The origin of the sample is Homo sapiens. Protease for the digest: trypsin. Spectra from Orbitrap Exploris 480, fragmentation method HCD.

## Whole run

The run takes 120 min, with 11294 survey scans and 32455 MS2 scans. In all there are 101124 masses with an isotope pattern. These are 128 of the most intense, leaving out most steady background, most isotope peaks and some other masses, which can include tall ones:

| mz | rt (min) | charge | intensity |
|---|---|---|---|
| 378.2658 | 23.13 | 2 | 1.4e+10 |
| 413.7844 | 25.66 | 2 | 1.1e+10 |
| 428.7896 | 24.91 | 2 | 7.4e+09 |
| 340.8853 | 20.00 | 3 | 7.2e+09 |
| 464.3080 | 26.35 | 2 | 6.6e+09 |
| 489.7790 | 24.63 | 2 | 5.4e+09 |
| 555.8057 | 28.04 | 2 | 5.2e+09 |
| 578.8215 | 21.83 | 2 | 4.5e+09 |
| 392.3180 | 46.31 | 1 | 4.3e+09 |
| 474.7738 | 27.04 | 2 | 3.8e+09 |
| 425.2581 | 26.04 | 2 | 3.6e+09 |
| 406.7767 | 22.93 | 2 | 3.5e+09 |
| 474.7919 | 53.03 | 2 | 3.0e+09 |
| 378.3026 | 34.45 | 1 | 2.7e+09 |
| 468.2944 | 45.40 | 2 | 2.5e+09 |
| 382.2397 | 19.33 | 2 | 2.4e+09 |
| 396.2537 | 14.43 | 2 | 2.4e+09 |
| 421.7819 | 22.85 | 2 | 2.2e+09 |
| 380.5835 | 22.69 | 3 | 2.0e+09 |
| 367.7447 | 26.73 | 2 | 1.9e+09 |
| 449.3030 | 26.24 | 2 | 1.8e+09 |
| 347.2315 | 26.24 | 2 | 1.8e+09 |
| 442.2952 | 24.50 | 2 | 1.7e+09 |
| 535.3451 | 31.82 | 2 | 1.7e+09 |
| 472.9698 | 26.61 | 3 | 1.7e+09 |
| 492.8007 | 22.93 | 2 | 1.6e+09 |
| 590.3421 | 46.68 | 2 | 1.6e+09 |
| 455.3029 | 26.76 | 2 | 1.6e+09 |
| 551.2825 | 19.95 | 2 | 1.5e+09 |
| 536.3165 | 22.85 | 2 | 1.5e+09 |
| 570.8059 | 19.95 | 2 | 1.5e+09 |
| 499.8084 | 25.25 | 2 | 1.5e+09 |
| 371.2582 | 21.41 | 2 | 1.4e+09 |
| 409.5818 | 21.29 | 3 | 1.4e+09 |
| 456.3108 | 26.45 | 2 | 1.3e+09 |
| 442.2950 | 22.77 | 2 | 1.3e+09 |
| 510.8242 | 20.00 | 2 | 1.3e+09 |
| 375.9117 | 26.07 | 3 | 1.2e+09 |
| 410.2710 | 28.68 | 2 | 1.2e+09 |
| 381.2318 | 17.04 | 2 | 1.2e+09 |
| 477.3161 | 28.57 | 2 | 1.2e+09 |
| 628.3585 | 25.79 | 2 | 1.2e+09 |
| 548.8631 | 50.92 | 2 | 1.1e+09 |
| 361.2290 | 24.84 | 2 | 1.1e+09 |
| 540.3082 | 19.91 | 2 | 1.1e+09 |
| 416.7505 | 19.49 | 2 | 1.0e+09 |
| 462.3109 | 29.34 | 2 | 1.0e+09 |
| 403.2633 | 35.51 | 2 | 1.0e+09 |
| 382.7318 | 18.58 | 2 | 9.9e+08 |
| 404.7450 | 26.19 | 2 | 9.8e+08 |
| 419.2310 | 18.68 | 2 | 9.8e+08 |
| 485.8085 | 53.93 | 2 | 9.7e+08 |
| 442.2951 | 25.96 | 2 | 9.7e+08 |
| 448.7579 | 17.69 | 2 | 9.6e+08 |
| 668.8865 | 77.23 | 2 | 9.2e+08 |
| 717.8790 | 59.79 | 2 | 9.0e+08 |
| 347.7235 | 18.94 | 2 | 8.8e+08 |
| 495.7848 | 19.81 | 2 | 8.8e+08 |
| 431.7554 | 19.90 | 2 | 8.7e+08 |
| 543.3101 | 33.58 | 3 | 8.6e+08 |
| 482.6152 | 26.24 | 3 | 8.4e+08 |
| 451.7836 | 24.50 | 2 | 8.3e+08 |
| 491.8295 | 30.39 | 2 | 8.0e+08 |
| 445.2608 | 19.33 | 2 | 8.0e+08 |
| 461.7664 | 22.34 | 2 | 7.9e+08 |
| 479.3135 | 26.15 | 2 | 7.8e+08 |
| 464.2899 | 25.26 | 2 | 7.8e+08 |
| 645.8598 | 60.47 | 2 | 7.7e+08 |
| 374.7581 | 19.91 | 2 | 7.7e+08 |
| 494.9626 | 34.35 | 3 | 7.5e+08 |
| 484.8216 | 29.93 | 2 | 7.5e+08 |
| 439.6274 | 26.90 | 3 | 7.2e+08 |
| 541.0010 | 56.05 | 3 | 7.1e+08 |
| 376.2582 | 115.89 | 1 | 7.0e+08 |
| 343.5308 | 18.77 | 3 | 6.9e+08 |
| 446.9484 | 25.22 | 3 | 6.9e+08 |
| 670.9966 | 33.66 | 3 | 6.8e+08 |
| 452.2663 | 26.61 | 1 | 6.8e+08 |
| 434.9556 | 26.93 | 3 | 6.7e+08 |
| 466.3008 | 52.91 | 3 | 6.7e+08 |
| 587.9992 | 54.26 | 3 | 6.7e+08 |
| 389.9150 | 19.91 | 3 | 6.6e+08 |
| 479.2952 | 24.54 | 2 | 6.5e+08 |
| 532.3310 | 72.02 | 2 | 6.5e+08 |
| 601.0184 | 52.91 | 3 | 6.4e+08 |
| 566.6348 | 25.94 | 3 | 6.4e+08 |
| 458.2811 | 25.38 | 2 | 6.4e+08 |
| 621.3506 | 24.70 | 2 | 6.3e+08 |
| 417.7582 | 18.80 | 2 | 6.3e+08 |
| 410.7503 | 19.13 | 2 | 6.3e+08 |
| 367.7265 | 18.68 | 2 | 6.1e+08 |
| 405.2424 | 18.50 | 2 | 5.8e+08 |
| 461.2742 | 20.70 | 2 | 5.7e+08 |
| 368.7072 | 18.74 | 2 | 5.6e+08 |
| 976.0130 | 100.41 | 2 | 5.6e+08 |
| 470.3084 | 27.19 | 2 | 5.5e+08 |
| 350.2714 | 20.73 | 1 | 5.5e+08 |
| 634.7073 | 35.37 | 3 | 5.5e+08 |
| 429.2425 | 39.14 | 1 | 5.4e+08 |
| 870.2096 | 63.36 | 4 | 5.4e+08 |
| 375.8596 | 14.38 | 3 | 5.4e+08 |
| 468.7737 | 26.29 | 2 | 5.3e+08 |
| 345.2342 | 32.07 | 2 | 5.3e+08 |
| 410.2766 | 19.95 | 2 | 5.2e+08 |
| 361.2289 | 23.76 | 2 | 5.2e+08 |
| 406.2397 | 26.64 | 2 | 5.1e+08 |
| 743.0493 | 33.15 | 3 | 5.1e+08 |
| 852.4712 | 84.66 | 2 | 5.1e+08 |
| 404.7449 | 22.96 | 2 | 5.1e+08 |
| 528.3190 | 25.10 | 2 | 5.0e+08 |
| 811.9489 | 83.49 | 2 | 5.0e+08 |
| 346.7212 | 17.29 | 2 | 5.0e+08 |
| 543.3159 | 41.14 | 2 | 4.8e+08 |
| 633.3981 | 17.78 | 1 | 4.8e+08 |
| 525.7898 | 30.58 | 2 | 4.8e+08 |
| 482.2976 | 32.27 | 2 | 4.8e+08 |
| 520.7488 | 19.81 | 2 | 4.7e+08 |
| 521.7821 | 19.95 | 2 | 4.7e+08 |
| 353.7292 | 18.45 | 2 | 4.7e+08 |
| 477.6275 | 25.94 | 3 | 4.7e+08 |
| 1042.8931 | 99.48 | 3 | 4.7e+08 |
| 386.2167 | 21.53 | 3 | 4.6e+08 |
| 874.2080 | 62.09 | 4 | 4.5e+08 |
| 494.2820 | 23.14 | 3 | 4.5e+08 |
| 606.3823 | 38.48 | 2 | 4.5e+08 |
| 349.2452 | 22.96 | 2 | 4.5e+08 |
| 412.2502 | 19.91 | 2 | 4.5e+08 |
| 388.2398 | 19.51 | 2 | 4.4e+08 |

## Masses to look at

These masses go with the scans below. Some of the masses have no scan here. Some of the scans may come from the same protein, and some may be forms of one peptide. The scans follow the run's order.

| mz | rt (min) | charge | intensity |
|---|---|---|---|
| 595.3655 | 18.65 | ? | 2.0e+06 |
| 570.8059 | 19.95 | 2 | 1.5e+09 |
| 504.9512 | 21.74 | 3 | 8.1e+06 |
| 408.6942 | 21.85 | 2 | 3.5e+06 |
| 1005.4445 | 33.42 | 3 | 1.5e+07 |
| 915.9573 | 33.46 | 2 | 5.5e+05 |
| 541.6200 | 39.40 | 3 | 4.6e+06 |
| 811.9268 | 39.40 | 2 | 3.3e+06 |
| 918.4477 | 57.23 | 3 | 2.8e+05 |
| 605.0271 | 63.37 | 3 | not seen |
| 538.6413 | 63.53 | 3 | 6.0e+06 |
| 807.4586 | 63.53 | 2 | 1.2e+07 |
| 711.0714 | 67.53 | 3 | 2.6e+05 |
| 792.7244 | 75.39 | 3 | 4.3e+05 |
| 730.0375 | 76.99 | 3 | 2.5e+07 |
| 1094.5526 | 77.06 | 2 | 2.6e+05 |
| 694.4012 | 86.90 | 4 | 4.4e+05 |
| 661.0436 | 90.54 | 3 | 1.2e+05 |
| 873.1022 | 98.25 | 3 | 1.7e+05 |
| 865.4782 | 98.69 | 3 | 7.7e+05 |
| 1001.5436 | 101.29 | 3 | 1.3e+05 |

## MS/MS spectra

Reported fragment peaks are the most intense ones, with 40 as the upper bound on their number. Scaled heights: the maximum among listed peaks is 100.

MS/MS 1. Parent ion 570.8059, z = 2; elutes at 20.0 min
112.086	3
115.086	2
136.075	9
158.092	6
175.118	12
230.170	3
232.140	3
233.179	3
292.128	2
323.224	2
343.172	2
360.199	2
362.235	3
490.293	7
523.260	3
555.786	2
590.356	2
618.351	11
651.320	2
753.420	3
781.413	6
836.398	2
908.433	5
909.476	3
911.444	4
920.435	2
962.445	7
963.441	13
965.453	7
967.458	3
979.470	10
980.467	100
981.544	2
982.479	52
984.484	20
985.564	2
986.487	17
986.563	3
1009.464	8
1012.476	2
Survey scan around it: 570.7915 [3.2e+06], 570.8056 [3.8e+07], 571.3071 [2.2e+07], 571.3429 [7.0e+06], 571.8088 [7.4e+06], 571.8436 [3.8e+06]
Match: (+304.21)-GQQYQGR - almost certain, 99%
Assigned peaks:
175.118  y1
618.351  b3
136.075  imm Y
490.293  b2
781.413  b4
158.092  y1-NH3
112.086  imm R-NH3
753.420  a4
362.235  b1
232.140  y2
909.476  b5
523.260  y4
590.356  a3
343.172  y3-NH3
360.199  y3
651.320  y5

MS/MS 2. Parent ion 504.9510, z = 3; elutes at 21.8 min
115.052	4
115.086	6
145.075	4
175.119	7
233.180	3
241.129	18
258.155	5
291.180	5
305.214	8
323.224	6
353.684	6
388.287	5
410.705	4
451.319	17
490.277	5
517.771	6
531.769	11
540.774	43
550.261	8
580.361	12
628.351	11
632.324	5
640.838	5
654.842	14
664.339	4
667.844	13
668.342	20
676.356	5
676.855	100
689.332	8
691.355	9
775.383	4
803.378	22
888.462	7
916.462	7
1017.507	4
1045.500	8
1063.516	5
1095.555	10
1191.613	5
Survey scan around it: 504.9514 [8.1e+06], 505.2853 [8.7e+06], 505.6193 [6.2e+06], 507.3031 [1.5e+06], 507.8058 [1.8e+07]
Match: TRYERNIEK(+304.21) - almost certain, 99%
Assigned peaks:
803.378  b6-NH3
241.129  b2-NH3
451.319  y1
580.361  y2
531.769  b8²⁺
628.351  y7²⁺
550.261  b4
1045.500  b8-NH3
305.214  tag ion
689.332  b5-NH3
916.462  b7-NH3
353.684  b5²⁺
258.155  b2
410.705  b6²⁺

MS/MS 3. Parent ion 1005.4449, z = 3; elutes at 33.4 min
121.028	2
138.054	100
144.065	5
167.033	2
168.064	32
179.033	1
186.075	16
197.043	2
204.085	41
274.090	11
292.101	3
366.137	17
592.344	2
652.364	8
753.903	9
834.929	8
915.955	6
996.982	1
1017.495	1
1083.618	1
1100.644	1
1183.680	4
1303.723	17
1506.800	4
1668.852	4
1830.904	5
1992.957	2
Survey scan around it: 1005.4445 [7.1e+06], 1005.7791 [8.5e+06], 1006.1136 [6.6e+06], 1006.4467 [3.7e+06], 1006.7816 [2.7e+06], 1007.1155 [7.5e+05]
Match: no peptide assigned

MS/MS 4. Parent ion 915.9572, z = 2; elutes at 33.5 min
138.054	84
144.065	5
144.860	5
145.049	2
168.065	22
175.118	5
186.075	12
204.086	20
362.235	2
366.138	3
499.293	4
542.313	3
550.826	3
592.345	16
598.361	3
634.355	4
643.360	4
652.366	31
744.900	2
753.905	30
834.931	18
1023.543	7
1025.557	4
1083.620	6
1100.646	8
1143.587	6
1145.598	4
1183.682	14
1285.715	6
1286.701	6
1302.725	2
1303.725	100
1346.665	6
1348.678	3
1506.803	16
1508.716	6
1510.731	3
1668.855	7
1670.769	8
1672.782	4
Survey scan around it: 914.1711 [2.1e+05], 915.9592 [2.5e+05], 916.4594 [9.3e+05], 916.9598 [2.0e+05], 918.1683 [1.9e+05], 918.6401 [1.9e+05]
Match: (+304.21)-GHVN(+730.26)ITR - highly likely, 90%
Assigned peaks:
1303.725  Y1
138.054  HexNAc fragment
652.366  Y1²⁺
753.905  Y2²⁺
168.065  HexNAc-2H2O
204.086  HexNAc
834.931  Y3²⁺
1506.803  Y2
186.075  HexNAc-H2O
1100.646  Y0
1668.855  Y3
144.065  HexNAc fragment
175.118  y1
499.293  b2
598.361  b3
550.826  Y0²⁺
366.138  HexHexNAc
362.235  b1

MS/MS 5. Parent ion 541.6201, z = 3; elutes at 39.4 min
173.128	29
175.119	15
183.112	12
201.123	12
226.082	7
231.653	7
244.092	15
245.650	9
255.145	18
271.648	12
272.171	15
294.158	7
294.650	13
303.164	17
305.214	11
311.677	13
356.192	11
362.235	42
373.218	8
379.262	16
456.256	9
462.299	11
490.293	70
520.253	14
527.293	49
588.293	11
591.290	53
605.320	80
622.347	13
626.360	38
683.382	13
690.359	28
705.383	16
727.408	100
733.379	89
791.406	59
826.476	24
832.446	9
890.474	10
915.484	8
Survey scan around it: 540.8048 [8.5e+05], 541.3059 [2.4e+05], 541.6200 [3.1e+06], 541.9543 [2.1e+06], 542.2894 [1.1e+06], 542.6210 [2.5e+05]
Match: (+304.21)-GQDQVTVAM(+15.99)TPR - almost certain, 99%
Assigned peaks:
727.408  y7-CH4SO
733.379  b4
605.320  b3
490.293  b2
791.406  y7
591.290  y5
527.293  y5-CH4SO
362.235  b1
626.360  y6-CH4SO
173.128  internal VT-CO
690.359  y6
826.476  y8-CH4SO
255.145  y2-NH3
705.383  a4
175.119  y1
244.092  internal QD
272.171  y2
520.253  y4
201.123  internal VT
183.112  internal VT-H2O
356.192  y3-NH3
588.293  b3-NH3
462.299  a2
305.214  tag ion
890.474  y8
832.446  b5
456.256  y4-CH4SO
373.218  y3
915.484  b6-H2O

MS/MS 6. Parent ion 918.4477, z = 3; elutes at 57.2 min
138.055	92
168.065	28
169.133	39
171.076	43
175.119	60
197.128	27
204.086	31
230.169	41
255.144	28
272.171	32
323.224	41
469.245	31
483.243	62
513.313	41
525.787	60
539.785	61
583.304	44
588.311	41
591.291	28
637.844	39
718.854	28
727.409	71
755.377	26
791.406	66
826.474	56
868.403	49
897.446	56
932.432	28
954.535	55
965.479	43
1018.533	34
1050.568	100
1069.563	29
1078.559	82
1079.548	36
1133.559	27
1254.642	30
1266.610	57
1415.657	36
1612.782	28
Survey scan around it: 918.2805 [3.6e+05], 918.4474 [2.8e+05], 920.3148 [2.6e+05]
Relative to scan 5, the neutral mass is about 1130.48 Da heavier. Shared peaks include scan 5's y1, y2, y5 and y7.
Match: (+304.21)-RQEC(+57.02)SIPVC(+57.02)GQ(+0.98)DQVTVAM(+15.99)TPR - highly likely, 95%
Assigned peaks:
1050.568  a6
1078.559  b6
727.409  y7-CH4SO
791.406  y7
483.243  b5²⁺
539.785  b6²⁺
175.119  y1
826.474  y8-CH4SO
954.535  y9-CH4SO
868.403  b12²⁺
965.479  b5
588.311  b7²⁺
637.844  b8²⁺
1415.657  y13-CH4SO
1018.533  y9
272.171  y2
1069.563  y10-CH4SO
591.291  y5
255.144  y2-NH3
932.432  b13²⁺
1133.559  y10

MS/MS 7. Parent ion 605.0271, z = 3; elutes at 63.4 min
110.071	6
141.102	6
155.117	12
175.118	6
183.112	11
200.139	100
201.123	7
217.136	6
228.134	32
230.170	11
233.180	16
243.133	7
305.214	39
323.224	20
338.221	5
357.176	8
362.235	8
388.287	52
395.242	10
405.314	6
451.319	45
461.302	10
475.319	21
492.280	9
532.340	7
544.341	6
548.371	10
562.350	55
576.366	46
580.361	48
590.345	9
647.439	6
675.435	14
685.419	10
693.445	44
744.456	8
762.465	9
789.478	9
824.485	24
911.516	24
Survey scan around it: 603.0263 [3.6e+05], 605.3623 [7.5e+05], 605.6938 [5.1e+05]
Match: NIEK(+304.21)ISMLEK(+304.21) - almost certain, 99%
Assigned peaks:
200.139  a2
562.350  y2-H2O
580.361  y2
451.319  y1
693.445  y3
305.214  tag ion
228.134  b2
911.516  y5
824.485  y4
675.435  y3-H2O
183.112  internal IS-H2O
395.242  b4²⁺
762.465  internal EK(+304.21)IS
789.478  b4
357.176  b3
201.123  internal IS
243.133  internal IE
338.221  y3-H2O²⁺

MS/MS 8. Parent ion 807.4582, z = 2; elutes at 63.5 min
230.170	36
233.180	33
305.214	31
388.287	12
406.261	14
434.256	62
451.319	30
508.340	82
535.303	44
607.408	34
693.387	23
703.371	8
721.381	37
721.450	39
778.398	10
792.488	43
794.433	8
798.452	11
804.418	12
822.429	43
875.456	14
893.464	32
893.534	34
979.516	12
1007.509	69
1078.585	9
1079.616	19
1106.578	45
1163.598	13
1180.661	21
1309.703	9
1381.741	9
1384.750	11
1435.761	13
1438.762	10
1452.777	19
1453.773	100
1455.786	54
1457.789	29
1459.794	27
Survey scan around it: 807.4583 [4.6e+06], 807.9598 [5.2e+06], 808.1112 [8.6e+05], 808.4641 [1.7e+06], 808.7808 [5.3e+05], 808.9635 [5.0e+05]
Match: (+304.21)-ETWTANVGK(+304.21) - almost certain, 99%
Assigned peaks:
508.340  y2
1007.509  b6
434.256  b1
1106.578  b7
535.303  b2
792.488  y5
822.429  b4
721.450  y4
721.381  b3
893.534  y6
607.408  y3
893.464  b5
305.214  tag ion
451.319  y1
693.387  a3
1180.661  y8
1079.616  y7
406.261  a1
875.456  b5-H2O
1163.598  b8
804.418  b4-H2O
979.516  a6
798.452  precursor-H2O²⁺
1078.585  a7
794.433  a4
703.371  b3-H2O

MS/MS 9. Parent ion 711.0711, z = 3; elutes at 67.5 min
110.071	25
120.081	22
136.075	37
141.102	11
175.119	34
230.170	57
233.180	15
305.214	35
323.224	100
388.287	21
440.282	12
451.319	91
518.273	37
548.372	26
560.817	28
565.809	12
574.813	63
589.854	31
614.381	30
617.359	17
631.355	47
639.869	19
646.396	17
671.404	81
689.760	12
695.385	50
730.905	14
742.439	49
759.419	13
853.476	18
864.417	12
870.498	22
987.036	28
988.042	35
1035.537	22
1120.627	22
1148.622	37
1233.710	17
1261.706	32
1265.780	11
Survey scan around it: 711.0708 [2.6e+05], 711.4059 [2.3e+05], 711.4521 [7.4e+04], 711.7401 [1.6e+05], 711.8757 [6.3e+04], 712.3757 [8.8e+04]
Match: (+304.21)-DRETAASLLQAGYK(+304.21) - almost certain, 99%
Assigned peaks:
451.319  y1
671.404  y3
574.813  b8²⁺
695.385  b10²⁺
742.439  y4
631.355  b9²⁺
1148.622  b8
136.075  imm Y
518.273  b7²⁺
305.214  tag ion
1261.706  b9
614.381  y2
1120.627  a8
1035.537  b7
870.498  y5
853.476  y5-NH3
1233.710  a9
730.905  b11²⁺
759.419  b12²⁺
565.809  b8-H2O²⁺

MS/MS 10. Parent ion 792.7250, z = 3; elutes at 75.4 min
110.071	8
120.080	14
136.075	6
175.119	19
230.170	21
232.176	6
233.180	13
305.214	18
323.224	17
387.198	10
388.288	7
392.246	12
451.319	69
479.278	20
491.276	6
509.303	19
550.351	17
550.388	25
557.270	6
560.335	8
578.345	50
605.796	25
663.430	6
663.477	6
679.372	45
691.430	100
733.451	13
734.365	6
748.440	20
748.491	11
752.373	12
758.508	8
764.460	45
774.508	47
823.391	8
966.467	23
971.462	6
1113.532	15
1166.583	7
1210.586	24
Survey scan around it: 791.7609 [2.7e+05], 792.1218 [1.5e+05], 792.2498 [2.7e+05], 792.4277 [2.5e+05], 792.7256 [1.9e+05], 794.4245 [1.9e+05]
Match: (+304.21)-SEGSSVN(+0.98)LSPPLEQC(+57.02)VPDR - highly likely, 90%
Assigned peaks:
605.796  y10²⁺
1210.586  y10
966.467  b7
175.119  y1
305.214  tag ion
1113.532  y9
392.246  b1
752.373  b5
387.198  y3
1166.583  b9
734.365  b5-H2O
557.270  y9²⁺

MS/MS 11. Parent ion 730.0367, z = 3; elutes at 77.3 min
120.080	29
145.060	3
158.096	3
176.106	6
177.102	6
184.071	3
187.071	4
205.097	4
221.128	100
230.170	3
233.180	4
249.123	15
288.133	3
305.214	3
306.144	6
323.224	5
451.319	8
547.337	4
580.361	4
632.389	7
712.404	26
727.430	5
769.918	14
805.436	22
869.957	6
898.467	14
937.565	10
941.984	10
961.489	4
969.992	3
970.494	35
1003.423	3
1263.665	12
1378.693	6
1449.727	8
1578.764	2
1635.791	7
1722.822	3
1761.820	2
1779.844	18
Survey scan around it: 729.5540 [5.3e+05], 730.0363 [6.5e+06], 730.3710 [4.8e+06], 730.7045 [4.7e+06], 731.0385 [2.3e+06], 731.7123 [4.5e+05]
Match: TFGSGEADC(+57.02)GLRPLFEK(+304.21) - almost certain, 99%
Assigned peaks:
221.128  a2
970.494  y15²⁺
120.080  imm F
712.404  y9²⁺
805.436  y11²⁺
249.123  b2
769.918  y10²⁺
898.467  y13²⁺
937.565  y5
941.984  y14²⁺
451.319  y1
632.389  y8²⁺
306.144  b3
177.102  internal FG-CO
869.957  y12²⁺
727.430  y3
187.071  internal GE
205.097  internal FG
961.489  y15-H2O²⁺
547.337  y6²⁺
580.361  y2
145.060  internal GS
305.214  tag ion
288.133  b3-H2O

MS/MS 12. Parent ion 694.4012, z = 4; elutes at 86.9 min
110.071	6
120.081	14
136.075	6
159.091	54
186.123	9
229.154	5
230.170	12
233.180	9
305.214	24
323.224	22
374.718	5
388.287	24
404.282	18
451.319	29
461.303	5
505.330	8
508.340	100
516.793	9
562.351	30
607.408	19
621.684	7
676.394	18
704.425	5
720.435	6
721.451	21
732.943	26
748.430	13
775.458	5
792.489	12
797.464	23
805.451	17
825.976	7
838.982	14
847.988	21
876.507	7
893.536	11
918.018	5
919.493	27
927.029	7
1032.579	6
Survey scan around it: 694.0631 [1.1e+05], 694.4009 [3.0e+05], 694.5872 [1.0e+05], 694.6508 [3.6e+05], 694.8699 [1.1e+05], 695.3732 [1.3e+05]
Match: (+304.21)-VTGWGNLK(+304.21)ETWTANVGK(+304.21) picked at isotope +1 - almost certain, 99%
Assigned peaks:
508.340  y2
159.091  imm W
562.351  b3
451.319  y1
919.493  b6
732.943  b8²⁺
305.214  tag ion
797.464  b9²⁺
721.451  y4
847.988  b10²⁺
607.408  y3
404.282  b1
805.451  b5
838.982  b10-H2O²⁺
748.430  b4
792.489  y5
893.536  y6
505.330  b2
876.507  y6-NH3
1032.579  b7
720.435  a4
775.458  y5-NH3
704.425  y4-NH3

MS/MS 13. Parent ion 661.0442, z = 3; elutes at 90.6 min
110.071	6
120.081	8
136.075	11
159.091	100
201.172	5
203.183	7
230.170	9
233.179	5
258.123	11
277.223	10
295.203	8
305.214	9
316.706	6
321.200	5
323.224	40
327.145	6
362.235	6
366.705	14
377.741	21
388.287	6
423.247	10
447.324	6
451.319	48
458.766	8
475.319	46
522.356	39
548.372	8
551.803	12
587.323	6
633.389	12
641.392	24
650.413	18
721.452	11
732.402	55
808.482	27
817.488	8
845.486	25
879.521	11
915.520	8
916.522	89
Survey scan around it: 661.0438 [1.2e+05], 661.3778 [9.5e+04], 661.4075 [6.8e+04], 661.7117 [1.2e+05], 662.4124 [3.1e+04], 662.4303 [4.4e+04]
Match: (+304.21)-GLPC(+57.02)LAWASAQAK(+304.21) - almost certain, 99%
Assigned peaks:
159.091  imm W
916.522  b6
732.402  b4
451.319  y1
475.319  b2
522.356  y2
808.482  y5
845.486  b5
650.413  y3
633.389  y3-NH3
258.123  internal AW
879.521  y6
721.452  y4
305.214  tag ion
817.488  a5
362.235  b1
447.324  a2

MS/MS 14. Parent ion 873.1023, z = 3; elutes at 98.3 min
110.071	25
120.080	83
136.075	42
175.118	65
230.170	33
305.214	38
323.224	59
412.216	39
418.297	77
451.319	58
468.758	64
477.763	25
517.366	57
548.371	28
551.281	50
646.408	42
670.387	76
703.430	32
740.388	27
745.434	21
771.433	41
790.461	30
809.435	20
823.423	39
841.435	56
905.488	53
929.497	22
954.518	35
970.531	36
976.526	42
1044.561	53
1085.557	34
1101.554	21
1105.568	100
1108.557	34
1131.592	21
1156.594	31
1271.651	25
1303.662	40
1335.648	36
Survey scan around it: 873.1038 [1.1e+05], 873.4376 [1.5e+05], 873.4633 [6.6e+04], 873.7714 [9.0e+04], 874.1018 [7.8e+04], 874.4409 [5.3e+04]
Match: (+304.21)-IVEGSDAEIGM(+15.99)SPWQVM(+31.99)LFR - about even, 50% or (+304.21)-IVEGSDAEIGM(+15.99)SPW(+31.99)QVMLFR - less likely, 25% or (+304.21)-IVEGSDAEIGMSPW(+31.99)QVM(+15.99)LFR - less likely, 10% or other - less likely, 15%
Assigned peaks (best match):
1105.568  b8
120.080  imm F
418.297  b1
175.118  y1
517.366  b2
905.488  b6
976.526  b7
646.408  b3
305.214  tag ion
1335.648  y11-CH4SO
1108.557  y8
703.430  b4
790.461  b5

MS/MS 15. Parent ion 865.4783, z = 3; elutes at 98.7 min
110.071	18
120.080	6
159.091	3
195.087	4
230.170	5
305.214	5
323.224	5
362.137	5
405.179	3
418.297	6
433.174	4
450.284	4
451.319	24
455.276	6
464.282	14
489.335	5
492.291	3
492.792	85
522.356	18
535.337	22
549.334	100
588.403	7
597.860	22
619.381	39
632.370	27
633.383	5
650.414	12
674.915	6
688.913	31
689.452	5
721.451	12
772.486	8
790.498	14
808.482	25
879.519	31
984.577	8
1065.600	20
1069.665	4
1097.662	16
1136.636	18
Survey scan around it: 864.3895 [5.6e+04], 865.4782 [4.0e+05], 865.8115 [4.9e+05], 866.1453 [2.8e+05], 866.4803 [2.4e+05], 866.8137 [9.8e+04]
Relative to scan 13, the neutral mass is about 613.30 Da heavier. Recurring here: that scan's y1, y2, y3, y4, y5 and y6.
Match: (+304.21)-LAVTTHGLPC(+47.98)LAWASAQAK(+304.21) - highly likely, 85% or other - less likely, 15%
Assigned peaks:
549.334  b8²⁺
492.792  b7²⁺
879.519  y6
808.482  y5
451.319  y1
597.860  b9²⁺
1065.600  y7
1136.636  y8
110.071  imm H
522.356  y2
1097.662  b8
790.498  b5
464.282  b6²⁺
650.414  y3
721.451  y4
984.577  b7
772.486  b5-H2O
588.403  b3
455.276  b6-H2O²⁺
418.297  b1
633.383  y3-NH3
305.214  tag ion
489.335  b2
362.137  internal LPC(+47.98)
689.452  b4
1069.665  a8
433.174  internal PC(+47.98)LA
195.087  internal HG
159.091  imm W

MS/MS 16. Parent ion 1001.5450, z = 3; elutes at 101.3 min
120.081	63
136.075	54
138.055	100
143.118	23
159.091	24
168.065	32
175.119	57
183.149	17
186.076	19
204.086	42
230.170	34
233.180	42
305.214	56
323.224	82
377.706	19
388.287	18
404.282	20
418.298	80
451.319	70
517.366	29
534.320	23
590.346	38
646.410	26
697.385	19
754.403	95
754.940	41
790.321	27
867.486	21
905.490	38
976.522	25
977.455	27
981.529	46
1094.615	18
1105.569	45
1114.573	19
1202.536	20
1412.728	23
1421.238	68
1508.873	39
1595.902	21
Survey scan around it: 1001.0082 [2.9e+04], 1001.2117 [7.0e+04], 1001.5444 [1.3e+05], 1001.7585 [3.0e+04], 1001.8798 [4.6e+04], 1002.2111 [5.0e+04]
Match: (+304.21)-IVEGSDAEIGMSPWQVMLFRK(+304.21) picked at isotope +1 - highly likely, 90%
Assigned peaks:
418.298  b1
451.319  y1
120.081  imm F
305.214  tag ion
1105.569  b8
754.940  y9²⁺
1508.873  y9
905.490  b6
517.366  b2
646.410  b3
976.522  b7
159.091  imm W
1595.902  y10

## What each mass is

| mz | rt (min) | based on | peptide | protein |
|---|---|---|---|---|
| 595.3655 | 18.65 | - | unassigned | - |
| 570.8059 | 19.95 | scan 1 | (+304.21)-GQQYQGR | F2 |
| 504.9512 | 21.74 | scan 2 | TRYERNIEK(+304.21) | F2 |
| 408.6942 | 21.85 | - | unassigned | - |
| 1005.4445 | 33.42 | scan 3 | unassigned | - |
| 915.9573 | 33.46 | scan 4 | (+304.21)-GHVN(+730.26)ITR | F2 |
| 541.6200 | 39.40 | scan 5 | (+304.21)-GQDQVTVAM(+15.99)TPR | F2 |
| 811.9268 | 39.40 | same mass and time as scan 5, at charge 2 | (+304.21)-GQDQVTVAM(+15.99)TPR | F2 |
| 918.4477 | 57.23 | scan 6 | (+304.21)-RQEC(+57.02)SIPVC(+57.02)GQ(+0.98)DQVTVAM(+15.99)TPR | F2 |
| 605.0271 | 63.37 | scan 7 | NIEK(+304.21)ISMLEK(+304.21) | F2 |
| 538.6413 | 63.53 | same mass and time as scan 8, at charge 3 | (+304.21)-ETWTANVGK(+304.21) | F2 |
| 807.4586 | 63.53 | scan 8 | (+304.21)-ETWTANVGK(+304.21) | F2 |
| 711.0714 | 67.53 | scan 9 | (+304.21)-DRETAASLLQAGYK(+304.21) | F2 |
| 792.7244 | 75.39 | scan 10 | (+304.21)-SEGSSVN(+0.98)LSPPLEQC(+57.02)VPDR | F2 |
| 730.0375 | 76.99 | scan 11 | TFGSGEADC(+57.02)GLRPLFEK(+304.21) | F2 |
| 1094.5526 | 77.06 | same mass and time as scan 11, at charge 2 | TFGSGEADC(+57.02)GLRPLFEK(+304.21) | F2 |
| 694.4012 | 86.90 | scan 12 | (+304.21)-VTGWGNLK(+304.21)ETWTANVGK(+304.21) picked at isotope +1 | F2 |
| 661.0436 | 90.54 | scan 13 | (+304.21)-GLPC(+57.02)LAWASAQAK(+304.21) | F2 |
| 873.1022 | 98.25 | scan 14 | (+304.21)-IVEGSDAEIGM(+15.99)SPWQVM(+31.99)LFR (site uncertain) | F2 |
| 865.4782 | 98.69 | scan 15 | (+304.21)-LAVTTHGLPC(+47.98)LAWASAQAK(+304.21) | F2 |
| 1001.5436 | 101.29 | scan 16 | (+304.21)-IVEGSDAEIGMSPWQVMLFRK(+304.21) picked at isotope +1 | F2 |

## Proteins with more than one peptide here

- Scans 1, 2, 4, 5, 6, 7, 8, 9, 10, 11, 12, 13, 14, 15 and 16: 15 peptides of Prothrombin (F2, P00734). These scans cover residues 118-124, 178-243, 328-344, 364-384, 432-446, 485-498 and 501-517 of its 622 residues.